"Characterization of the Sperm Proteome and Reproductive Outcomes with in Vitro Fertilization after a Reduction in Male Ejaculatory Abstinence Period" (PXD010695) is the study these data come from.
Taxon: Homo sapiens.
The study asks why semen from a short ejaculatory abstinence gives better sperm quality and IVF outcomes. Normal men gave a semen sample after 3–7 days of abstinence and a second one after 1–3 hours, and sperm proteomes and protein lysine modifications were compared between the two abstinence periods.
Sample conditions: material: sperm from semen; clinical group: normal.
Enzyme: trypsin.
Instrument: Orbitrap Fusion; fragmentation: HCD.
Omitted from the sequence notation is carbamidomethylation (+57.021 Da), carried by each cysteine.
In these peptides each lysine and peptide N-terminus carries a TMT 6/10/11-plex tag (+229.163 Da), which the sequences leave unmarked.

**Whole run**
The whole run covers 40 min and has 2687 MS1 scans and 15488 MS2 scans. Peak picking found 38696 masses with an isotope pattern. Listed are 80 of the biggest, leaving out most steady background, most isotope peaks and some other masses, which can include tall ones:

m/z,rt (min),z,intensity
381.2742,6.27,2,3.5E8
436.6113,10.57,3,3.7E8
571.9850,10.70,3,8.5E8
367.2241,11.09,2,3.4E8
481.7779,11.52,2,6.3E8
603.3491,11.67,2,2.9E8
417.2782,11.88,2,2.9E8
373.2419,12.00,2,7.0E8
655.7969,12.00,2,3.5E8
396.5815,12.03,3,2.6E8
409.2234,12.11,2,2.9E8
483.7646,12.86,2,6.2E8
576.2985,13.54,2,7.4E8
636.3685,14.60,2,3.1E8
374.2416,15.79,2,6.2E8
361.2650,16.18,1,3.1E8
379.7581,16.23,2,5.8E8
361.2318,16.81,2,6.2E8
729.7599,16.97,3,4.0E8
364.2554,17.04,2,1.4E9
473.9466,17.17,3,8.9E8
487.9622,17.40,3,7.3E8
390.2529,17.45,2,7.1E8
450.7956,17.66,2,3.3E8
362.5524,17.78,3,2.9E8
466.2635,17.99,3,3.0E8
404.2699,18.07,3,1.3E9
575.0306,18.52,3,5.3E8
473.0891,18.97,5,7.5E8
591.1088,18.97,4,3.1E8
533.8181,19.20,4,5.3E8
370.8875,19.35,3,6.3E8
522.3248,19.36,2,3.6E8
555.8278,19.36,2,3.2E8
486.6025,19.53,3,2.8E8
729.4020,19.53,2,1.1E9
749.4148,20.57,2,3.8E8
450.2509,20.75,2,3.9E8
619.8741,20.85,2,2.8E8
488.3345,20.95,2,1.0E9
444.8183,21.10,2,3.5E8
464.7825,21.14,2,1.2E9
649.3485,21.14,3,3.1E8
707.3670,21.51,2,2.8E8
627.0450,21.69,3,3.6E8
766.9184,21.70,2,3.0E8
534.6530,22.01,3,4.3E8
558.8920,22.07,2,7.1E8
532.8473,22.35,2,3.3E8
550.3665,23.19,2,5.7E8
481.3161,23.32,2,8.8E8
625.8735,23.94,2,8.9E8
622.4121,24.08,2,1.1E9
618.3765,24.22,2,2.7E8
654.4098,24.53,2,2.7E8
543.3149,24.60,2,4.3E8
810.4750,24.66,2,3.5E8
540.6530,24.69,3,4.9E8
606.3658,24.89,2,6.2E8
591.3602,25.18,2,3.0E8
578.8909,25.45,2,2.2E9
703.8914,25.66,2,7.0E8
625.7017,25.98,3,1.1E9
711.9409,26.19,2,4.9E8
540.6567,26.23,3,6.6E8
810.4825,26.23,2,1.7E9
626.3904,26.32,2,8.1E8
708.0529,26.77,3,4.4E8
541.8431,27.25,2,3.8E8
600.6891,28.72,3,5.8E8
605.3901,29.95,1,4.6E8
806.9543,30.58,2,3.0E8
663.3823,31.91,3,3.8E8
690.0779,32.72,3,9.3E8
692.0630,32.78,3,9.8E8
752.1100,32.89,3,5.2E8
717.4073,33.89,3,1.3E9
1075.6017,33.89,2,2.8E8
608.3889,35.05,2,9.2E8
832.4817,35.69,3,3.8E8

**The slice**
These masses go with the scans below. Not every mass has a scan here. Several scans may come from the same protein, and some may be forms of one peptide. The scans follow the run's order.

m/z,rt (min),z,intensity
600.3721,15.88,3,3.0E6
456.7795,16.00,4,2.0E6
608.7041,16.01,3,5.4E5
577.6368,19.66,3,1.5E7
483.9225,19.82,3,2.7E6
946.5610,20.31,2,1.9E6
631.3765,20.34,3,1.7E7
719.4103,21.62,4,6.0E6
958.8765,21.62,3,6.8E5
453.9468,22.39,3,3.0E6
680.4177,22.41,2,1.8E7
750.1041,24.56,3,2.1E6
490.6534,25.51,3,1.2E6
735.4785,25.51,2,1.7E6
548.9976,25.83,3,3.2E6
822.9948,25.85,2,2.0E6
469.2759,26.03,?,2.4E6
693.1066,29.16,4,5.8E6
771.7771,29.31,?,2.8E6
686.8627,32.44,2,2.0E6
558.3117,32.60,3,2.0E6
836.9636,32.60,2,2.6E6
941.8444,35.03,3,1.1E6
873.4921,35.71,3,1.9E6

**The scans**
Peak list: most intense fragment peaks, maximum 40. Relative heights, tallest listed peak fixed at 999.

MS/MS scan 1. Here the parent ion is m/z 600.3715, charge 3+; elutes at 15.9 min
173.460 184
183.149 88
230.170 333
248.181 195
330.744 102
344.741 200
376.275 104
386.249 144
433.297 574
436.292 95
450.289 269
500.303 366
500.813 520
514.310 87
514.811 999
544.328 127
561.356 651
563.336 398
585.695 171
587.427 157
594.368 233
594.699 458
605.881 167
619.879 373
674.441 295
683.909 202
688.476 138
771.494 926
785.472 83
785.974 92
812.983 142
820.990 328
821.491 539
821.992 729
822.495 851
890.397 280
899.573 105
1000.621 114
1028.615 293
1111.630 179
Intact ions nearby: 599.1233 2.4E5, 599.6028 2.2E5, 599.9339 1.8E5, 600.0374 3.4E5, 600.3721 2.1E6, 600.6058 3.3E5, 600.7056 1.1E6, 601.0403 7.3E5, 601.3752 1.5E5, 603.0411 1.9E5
Peak annotations:
376.275,y1 +K
433.297,y2 +G
561.356,y3 +Q
674.441,y4 +L
771.494,y5 +P
386.249,y5++
1111.630,y8 +PNE
587.427,b1 +K
688.476,b2 +T
344.741,b2++
899.573,b4 +PN
450.289,b4++
1028.615,b5 +E
514.811,b5++
563.336,b6++ +P
619.879,b7++ +L
683.909,b8++ +Q
544.328,y3-NH3
1000.621,a5
594.368,precursor-H2O+++
594.699,precursor-NH3+++
230.170,whole tag
Ranked matches:
  KTPNEPLQGK - confident
Protein: Ciliary microtubule inner protein 6 (CIMIP6, Q8N5S3)

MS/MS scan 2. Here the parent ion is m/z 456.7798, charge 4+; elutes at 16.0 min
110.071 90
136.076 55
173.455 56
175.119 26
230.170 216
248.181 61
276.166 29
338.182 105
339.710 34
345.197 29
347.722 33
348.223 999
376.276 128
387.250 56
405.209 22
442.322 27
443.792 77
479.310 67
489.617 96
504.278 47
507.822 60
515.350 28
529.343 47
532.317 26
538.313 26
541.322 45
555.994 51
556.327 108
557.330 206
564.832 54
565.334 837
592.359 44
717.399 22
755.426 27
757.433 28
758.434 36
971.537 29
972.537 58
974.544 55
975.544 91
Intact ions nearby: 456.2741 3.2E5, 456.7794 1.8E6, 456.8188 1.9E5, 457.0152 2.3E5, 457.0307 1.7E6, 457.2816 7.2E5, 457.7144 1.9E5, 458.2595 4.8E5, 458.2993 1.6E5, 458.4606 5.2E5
Peak annotations:
376.276,y1 +K
348.223,y3++ +YR
345.197,b1 +D
387.250,b3++ +KA
443.792,b4++ +L
507.822,b5++ +Q
565.334,b6++ +D
515.350,y2-NH3
339.710,y3-NH3++
556.327,b6-H2O++
136.076,imm Y
230.170,whole tag
Ranked matches:
  DKALQDYRK - confident
Protein: 26S proteasome regulatory subunit 10B (PSMC6, P62333)

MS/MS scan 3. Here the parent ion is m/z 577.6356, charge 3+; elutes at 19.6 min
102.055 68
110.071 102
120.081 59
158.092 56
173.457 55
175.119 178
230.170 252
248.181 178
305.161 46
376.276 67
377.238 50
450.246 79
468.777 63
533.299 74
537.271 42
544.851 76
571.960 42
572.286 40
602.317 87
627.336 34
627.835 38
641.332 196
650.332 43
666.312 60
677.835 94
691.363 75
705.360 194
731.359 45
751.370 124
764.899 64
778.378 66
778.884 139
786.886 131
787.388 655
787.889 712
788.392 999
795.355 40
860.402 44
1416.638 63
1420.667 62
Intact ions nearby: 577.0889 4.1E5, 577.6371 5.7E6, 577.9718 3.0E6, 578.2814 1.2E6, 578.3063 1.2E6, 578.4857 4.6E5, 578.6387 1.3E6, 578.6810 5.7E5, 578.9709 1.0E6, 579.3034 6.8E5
Peak annotations:
175.119,y1 +R
450.246,y3 +QF
468.777,y5++ +KE
533.299,y6++ +E
677.835,y8++ +CE
377.238,b1 +F
537.271,b2 +C
666.312,b3 +E
795.355,b4 +E
641.332,b6++ +KE
705.360,b7++ +Q
158.092,y1-NH3
305.161,y2-NH3
571.960,precursor-NH3+++
102.055,imm E
120.081,imm F
230.170,whole tag
Ranked matches:
  FCEEKEQFR - confident
Protein: Golgi-associated RAB2 interactor protein 6 (GARIN6, Q8NEG0)

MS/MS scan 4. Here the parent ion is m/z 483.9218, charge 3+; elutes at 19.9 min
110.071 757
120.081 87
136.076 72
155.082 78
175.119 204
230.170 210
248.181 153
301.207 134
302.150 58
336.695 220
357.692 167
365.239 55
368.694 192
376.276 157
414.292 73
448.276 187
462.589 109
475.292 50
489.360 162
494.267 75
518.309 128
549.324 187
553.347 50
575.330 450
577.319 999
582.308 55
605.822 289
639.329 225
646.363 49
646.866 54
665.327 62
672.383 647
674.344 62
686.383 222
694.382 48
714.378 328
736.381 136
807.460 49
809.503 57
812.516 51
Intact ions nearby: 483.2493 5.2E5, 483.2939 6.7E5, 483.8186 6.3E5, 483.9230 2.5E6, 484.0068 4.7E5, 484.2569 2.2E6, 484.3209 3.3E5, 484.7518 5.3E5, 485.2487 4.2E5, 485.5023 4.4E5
Peak annotations:
175.119,y1 +R
582.308,y4 +FIM[Oxidation]
639.329,y5 +G
736.381,y6 +P
368.694,y6++
301.207,b1 +A
448.276,b2 +F
577.319,b3 +E
714.378,b4 +H
357.692,b4++
518.309,y4-CH4SO
575.330,y5-CH4SO
672.383,y6-CH4SO
336.695,y6-CH4SO++
549.324,a3
686.383,a4
462.589,precursor-CH4SO+++
155.082,int PG
302.150,int PGF
110.071,imm H
120.081,imm F
230.170,whole tag
Ranked matches:
  AFEHPGFIM[Oxidation]R - confident
Protein: Dynein axonemal heavy chain 7 (DNAH7, Q8WXX0)

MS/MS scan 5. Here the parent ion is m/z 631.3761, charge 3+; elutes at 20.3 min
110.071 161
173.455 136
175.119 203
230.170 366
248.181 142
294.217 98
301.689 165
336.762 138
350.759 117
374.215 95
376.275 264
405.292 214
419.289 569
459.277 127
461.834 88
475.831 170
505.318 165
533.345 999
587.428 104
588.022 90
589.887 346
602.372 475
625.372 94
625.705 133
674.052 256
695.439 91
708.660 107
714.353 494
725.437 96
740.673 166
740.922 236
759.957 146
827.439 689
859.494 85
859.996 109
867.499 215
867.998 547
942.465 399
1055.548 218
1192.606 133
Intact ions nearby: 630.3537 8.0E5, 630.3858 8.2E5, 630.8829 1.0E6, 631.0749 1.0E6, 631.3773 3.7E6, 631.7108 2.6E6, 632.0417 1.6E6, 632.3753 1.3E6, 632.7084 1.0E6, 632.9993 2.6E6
Peak annotations:
175.119,y1 +R
374.215,y3 +QA
714.353,y6 +PNE
827.439,y7 +L
942.465,y8 +D
1055.548,y9 +I
1192.606,y10 +H
587.428,b1 +K
294.217,b1++
350.759,b2++ +I
419.289,b3++ +H
475.831,b4++ +I
533.345,b5++ +D
589.887,b6++ +L
695.439,b8++ +PN
759.957,b9++ +E
625.372,precursor-H2O+++
625.705,precursor-NH3+++
110.071,imm H
230.170,whole tag
Ranked matches:
  KIHIDLPNEQAR - confident
Protein: 26S proteasome regulatory subunit 10B (PSMC6, P62333)

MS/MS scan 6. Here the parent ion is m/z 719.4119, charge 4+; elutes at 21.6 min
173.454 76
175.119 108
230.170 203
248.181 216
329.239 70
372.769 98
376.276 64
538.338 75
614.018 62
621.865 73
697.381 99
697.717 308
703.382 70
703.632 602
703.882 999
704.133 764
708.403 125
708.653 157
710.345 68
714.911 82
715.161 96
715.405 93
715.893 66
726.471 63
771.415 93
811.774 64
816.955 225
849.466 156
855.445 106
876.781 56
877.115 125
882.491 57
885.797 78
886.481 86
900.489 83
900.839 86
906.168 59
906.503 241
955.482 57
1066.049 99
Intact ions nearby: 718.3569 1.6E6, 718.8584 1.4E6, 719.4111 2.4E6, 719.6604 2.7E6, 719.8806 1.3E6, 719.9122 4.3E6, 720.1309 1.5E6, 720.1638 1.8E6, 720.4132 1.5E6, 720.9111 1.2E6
Peak annotations:
175.119,y1 +R
372.769,y4++ +VIK
538.338,y7++ +TTE
816.955,y12++
811.774,y19+++
849.466,y20+++ +I
329.239,b1 +V
726.471,b5
621.865,b9++
900.489,b14++
1066.049,b17++ +TTE
900.839,b20+++ +VIK
714.911,precursor-H2O++++
230.170,whole tag
715.161,precursor-H2O++++ isotope
715.405,precursor-H2O++++ 2nd isotope
Ranked matches:
  VIQGVCLSRPETTETTEVIKR - fairly confident
Protein: Dynein axonemal heavy chain 7 (DNAH7, Q8WXX0)

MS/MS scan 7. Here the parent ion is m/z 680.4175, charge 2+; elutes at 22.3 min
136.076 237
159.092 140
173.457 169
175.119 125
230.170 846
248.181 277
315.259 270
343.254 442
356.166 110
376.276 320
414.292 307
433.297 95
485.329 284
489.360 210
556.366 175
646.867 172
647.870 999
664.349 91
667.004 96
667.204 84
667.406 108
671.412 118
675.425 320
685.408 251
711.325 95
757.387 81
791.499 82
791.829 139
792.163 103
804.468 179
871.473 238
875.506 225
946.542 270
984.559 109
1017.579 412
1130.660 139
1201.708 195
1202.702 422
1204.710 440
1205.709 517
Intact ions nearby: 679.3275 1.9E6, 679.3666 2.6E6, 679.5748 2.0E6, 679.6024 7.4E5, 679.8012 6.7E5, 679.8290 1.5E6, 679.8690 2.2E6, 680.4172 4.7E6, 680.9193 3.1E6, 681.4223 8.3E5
Peak annotations:
376.276,y1 +K
489.360,y2 +L
675.425,y4 +GE
804.468,y5 +E
875.506,y6 +A
946.542,y7 +A
1017.579,y8 +A
343.254,b1 +L
414.292,b2 +A
485.329,b3 +A
556.366,b4 +A
685.408,b5 +E
871.473,b7 +GE
984.559,b8 +L
315.259,a1
671.412,precursor-H2O++
230.170,whole tag
Ranked matches:
  LAAAEGELK - confident
Protein: Dynein axonemal heavy chain 7 (DNAH7, Q8WXX0)

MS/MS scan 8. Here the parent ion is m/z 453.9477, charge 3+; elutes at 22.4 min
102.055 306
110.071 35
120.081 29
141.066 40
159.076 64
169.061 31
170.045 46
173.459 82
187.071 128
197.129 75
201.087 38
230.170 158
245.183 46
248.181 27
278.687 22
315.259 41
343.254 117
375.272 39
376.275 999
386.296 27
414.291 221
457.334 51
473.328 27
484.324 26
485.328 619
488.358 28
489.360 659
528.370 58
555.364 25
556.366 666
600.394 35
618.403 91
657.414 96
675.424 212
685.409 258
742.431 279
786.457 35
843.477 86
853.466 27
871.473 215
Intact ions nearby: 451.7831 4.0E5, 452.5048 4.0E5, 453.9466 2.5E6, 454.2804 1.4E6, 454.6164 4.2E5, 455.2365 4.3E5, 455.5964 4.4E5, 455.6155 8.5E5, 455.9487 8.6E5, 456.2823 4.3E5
Same neutral mass as scan 7, at another charge and at about the same time. The peaks in common include that scan's b2, b3, b4, b5, b7, y1, y2 and y4.
Peak annotations:
376.275,y1 +K
489.360,y2 +L
245.183,y2++
618.403,y3 +E
675.424,y4 +G
343.254,b1 +L
414.291,b2 +A
485.328,b3 +A
556.366,b4 +A
685.409,b5 +E
742.431,b6 +G
871.473,b7 +E
600.394,y3-H2O
657.414,y4-H2O
786.457,y5-H2O
853.466,b7-H2O
315.259,a1
386.296,a2
457.334,a3
528.370,a4
843.477,a7
159.076,int EG-CO
169.061,int EG-H2O
187.071,int EG
201.087,int AE
102.055,imm E
230.170,whole tag
Ranked matches:
  LAAAEGELK - confident
Protein: Dynein axonemal heavy chain 7 (DNAH7, Q8WXX0)

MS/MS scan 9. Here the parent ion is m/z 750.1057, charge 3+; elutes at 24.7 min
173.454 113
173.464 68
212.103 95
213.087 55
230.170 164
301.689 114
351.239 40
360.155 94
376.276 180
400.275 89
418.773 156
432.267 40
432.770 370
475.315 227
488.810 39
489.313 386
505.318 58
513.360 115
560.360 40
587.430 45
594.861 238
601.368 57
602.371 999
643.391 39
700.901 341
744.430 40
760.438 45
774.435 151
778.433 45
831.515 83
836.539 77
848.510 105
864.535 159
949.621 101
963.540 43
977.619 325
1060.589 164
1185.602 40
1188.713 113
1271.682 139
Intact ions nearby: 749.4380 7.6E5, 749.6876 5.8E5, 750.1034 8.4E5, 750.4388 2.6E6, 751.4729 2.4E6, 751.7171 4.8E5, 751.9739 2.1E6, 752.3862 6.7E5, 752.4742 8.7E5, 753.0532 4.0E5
Peak annotations:
376.276,y1 +K
505.318,y2 +E
602.371,y3 +P
301.689,y3++
848.510,y5 +FV
963.540,y6 +D
1060.589,y7 +P
1271.682,y9 +PN
587.430,b1 +K
351.239,b2++ +N
864.535,b3 +Y
432.770,b3++
977.619,b4 +I
489.313,b4++
1188.713,b6 +PN
594.861,b6++
643.391,b7++ +P
700.901,b8++ +D
774.435,b9++ +F
836.539,a3
949.621,a4
744.430,precursor-NH3+++
212.103,int PN
213.087,int PD
360.155,int PDF
230.170,whole tag
Ranked matches:
  KNYIPNPDFVPEK - confident
Protein: Dynein axonemal heavy chain 7 (DNAH7, Q8WXX0)

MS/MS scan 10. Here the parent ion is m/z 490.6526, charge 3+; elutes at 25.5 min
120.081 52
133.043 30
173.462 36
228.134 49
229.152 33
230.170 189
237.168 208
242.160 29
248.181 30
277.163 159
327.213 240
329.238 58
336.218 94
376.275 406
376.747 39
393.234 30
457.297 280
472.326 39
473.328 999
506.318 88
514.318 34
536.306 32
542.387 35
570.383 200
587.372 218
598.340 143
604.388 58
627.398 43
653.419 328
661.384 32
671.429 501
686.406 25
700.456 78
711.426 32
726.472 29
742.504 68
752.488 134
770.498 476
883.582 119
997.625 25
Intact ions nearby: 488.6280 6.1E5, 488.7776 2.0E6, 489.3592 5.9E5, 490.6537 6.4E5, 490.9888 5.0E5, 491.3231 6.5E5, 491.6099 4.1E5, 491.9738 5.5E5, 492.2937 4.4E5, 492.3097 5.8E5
Peak annotations:
376.275,y1 +K
473.328,y2 +P
237.168,y2++
587.372,y3 +N
700.456,y4 +L
329.238,b1 +V
457.297,b2 +Q
570.383,b3 +I
671.429,b4 +T
770.498,b5 +V
883.582,b6 +L
997.625,b7 +N
653.419,b4-H2O
752.488,b5-H2O
542.387,a3
742.504,a5
228.134,int LN
230.170,whole tag
Ranked matches:
  VQITVLNPK - confident
Protein: Dynein axonemal heavy chain 7 (DNAH7, Q8WXX0)

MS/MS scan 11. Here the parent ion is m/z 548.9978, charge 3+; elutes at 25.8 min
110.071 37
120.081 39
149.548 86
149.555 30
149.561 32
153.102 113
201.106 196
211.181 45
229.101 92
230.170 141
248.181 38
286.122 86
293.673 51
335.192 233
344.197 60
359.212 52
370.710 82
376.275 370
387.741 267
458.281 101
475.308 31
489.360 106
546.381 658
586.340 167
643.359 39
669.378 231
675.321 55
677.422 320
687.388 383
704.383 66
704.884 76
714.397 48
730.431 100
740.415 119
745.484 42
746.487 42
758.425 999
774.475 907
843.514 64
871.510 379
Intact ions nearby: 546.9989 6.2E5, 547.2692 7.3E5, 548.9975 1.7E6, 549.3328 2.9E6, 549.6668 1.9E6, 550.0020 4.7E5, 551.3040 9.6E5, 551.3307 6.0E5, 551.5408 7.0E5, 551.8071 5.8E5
Peak annotations:
376.275,y1 +K
489.360,y2 +I
546.381,y3 +G
677.422,y4 +M
774.475,y5 +P
387.741,y5++
359.212,b1 +E
458.281,b2 +V
586.340,b3 +Q
687.388,b4 +T
758.425,b5 +A
871.510,b6 +I
669.378,b4-H2O
740.415,b5-H2O
730.431,a5
843.514,a6
201.106,int PM-CO
229.101,int PM
286.122,int PMG
230.170,whole tag
Ranked matches:
  EVQTAIPMGIK - confident
Protein: Dynein axonemal heavy chain 7 (DNAH7, Q8WXX0)

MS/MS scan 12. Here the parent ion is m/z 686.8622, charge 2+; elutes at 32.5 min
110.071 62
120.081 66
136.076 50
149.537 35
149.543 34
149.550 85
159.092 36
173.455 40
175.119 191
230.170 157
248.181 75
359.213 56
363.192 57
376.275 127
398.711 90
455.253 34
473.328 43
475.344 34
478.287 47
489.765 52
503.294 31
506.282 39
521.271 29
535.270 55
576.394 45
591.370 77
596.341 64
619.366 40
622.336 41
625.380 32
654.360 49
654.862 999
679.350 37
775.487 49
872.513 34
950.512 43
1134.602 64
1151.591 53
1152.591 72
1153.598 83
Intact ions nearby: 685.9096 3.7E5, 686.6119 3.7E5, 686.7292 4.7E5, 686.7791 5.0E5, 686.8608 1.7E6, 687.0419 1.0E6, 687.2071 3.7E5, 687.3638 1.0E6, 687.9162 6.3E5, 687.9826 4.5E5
Peak annotations:
175.119,y1 +R
359.213,b1 +E
506.282,b2 +F
619.366,b3 +I
950.512,y8-CH4SO
872.513,b6-CH4SO
1134.602,b8-CH4SO
478.287,a2
591.370,a3
654.862,precursor-CH4SO++
120.081,imm F
230.170,whole tag
Ranked matches:
  EFIM[Oxidation]GLFDR - confident
Protein: Dynein axonemal heavy chain 7 (DNAH7, Q8WXX0)

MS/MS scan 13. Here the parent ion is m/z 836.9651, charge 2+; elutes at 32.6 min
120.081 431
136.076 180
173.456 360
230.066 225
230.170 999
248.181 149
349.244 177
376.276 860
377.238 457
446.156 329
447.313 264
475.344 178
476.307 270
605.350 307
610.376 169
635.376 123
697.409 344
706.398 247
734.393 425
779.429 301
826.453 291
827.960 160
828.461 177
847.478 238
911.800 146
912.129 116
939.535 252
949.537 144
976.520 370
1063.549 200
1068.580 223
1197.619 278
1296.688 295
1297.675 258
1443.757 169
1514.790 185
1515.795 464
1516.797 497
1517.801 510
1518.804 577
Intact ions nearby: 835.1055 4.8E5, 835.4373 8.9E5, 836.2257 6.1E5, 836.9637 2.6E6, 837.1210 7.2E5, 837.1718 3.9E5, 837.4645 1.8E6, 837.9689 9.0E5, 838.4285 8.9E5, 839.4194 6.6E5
Peak annotations:
376.276,y1 +K
447.313,y2 +A
610.376,y3 +Y
697.409,y4 +S
826.453,y5 +E
939.535,y6 +L
1068.580,y7 +E
1197.619,y8 +E
1296.688,y9 +V
377.238,b1 +F
476.307,b2 +V
605.350,b3 +E
734.393,b4 +E
847.478,b5 +L
976.520,b6 +E
1063.549,b7 +S
349.244,a1
706.398,a4
827.960,precursor-H2O++
120.081,imm F
136.076,imm Y
230.170,whole tag
828.461,precursor-H2O++ isotope
Ranked matches:
  FVEELESYAK - confident
Protein: Dynein axonemal heavy chain 7 (DNAH7, Q8WXX0)

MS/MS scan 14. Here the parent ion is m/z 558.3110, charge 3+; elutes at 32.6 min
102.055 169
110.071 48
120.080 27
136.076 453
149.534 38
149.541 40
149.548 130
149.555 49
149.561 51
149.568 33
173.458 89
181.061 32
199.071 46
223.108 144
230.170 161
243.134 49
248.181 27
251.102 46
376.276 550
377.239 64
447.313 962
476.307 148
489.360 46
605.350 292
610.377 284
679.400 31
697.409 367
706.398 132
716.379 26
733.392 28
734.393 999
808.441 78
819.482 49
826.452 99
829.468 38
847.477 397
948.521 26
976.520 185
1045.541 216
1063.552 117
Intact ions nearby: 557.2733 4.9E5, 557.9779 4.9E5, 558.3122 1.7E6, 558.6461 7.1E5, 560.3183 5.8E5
Same neutral mass as scan 13, in a different charge state and at about the same time. Shared peaks include that scan's b5, b6, b7, y1, y2, y3, y4 and y5.
Peak annotations:
376.276,y1 +K
447.313,y2 +A
610.377,y3 +Y
697.409,y4 +S
826.452,y5 +E
377.239,b1 +F
476.307,b2 +V
605.350,b3 +E
734.393,b4 +E
847.477,b5 +L
976.520,b6 +E
1063.552,b7 +S
679.400,y4-H2O
808.441,y5-H2O
716.379,b4-H2O
829.468,b5-H2O
1045.541,b7-H2O
706.398,a4
819.482,a5
948.521,a6
223.108,int SY-CO
243.134,int EL
251.102,int SY
102.055,imm E
120.080,imm F
136.076,imm Y
230.170,whole tag
Ranked matches:
  FVEELESYAK - confident
Protein: Dynein axonemal heavy chain 7 (DNAH7, Q8WXX0)

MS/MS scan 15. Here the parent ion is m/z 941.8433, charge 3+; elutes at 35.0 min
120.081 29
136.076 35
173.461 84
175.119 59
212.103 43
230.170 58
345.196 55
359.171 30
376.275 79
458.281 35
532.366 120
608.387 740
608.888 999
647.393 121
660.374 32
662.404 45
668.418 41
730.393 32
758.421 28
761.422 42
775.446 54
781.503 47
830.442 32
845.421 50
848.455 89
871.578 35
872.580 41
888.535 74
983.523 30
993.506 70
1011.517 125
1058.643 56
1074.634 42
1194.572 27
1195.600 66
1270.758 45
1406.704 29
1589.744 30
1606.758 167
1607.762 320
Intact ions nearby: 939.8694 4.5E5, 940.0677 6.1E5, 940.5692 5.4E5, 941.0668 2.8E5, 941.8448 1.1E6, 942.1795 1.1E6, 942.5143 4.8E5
Peak annotations:
376.275,y1 +K
532.366,y3 +GV
647.393,y4 +N[Deamidated]
775.446,y5 +Q
888.535,y6 +L
1074.634,y8 +SV
1270.758,y10 +PV
660.374,b3 +MWL
761.422,b4 +T
848.455,b5 +S
1011.517,b6 +Y
1195.600,b8 +PS
1406.704,b10 +PN
758.421,y5-NH3
830.442,b5-H2O
993.506,b6-H2O
983.523,a6
359.171,int PNF
120.081,imm F
136.076,imm Y
230.170,whole tag
Ranked matches:
  MWLTSYPSPNFPVSVLQN[Deamidated]GVK - confident
Protein: Dynein axonemal heavy chain 7 (DNAH7, Q8WXX0)

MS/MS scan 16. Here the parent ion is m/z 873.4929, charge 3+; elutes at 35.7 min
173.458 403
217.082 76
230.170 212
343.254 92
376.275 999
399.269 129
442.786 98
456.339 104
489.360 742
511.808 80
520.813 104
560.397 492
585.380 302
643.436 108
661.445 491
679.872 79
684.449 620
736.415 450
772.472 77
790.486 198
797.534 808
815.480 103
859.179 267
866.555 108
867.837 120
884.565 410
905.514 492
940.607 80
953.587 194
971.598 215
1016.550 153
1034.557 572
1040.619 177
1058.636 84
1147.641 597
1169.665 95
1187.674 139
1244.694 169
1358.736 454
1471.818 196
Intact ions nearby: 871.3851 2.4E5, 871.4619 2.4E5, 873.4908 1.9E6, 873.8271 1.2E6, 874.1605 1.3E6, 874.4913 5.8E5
Peak annotations:
376.275,y1 +K
489.360,y2 +I
560.397,y3 +A
661.445,y4 +T
790.486,y5 +E
905.514,y6 +D
1034.557,y7 +E
1147.641,y8 +L
343.254,b1 +I
456.339,b2 +L
585.380,b3 +E
684.449,b4 +V
797.534,b5 +L
884.565,b6 +S
971.598,b7 +S
1058.636,b8 +S
1187.674,b9 +E
1244.694,b10 +G
1358.736,b11 +N
1471.818,b12 +I
643.436,y4-H2O
772.472,y5-H2O
1016.550,y7-H2O
866.555,b6-H2O
953.587,b7-H2O
1040.619,b8-H2O
1169.665,b9-H2O
217.082,int SE
230.170,whole tag
Ranked matches:
  ILEVLSSSEGNILEDETAIK - confident
Protein: Dynein axonemal heavy chain 7 (DNAH7, Q8WXX0)

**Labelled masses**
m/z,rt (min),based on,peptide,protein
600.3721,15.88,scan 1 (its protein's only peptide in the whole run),KTPNEPLQGK,CIMIP6 (rests on one peptide)
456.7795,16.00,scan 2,DKALQDYRK,PSMC6
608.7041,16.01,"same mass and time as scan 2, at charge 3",DKALQDYRK,PSMC6
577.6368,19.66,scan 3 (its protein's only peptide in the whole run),FCEEKEQFR,GARIN6 (rests on one peptide)
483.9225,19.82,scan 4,AFEHPGFIM[Oxidation]R,DNAH7
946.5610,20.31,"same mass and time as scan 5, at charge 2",KIHIDLPNEQAR,PSMC6
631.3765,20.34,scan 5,KIHIDLPNEQAR,PSMC6
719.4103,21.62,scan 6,VIQGVCLSRPETTETTEVIKR,DNAH7
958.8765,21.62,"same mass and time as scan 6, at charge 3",VIQGVCLSRPETTETTEVIKR,DNAH7
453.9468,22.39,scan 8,LAAAEGELK,DNAH7
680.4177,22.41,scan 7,LAAAEGELK,DNAH7
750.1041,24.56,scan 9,KNYIPNPDFVPEK,DNAH7
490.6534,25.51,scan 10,VQITVLNPK,DNAH7
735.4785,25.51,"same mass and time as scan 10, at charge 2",VQITVLNPK,DNAH7
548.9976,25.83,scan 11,EVQTAIPMGIK,DNAH7
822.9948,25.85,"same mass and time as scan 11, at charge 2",EVQTAIPMGIK,DNAH7
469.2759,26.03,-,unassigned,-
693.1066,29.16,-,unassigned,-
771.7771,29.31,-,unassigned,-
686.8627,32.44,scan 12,EFIM[Oxidation]GLFDR,DNAH7
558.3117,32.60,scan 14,FVEELESYAK,DNAH7
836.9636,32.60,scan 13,FVEELESYAK,DNAH7
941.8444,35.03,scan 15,MWLTSYPSPNFPVSVLQN[Deamidated]GVK,DNAH7
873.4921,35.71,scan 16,ILEVLSSSEGNILEDETAIK,DNAH7

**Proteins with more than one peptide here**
- Scans 2 and 5: 2 peptides of 26S proteasome regulatory subunit 10B (PSMC6, P62333). These scans cover residues 6-14 and 298-309 of its 389 residues.
- Scans 4, 6, 7, 8, 9, 10, 11, 12, 13, 14, 15 and 16: 10 peptides of Dynein axonemal heavy chain 7 (DNAH7, Q8WXX0). These scans cover residues 396-405, 692-701, 1194-1204, 1640-1648, 1780-1788, 2186-2206, 2770-2782, 2817-2825, 3151-3170 and 3518-3538 of its 4024 residues.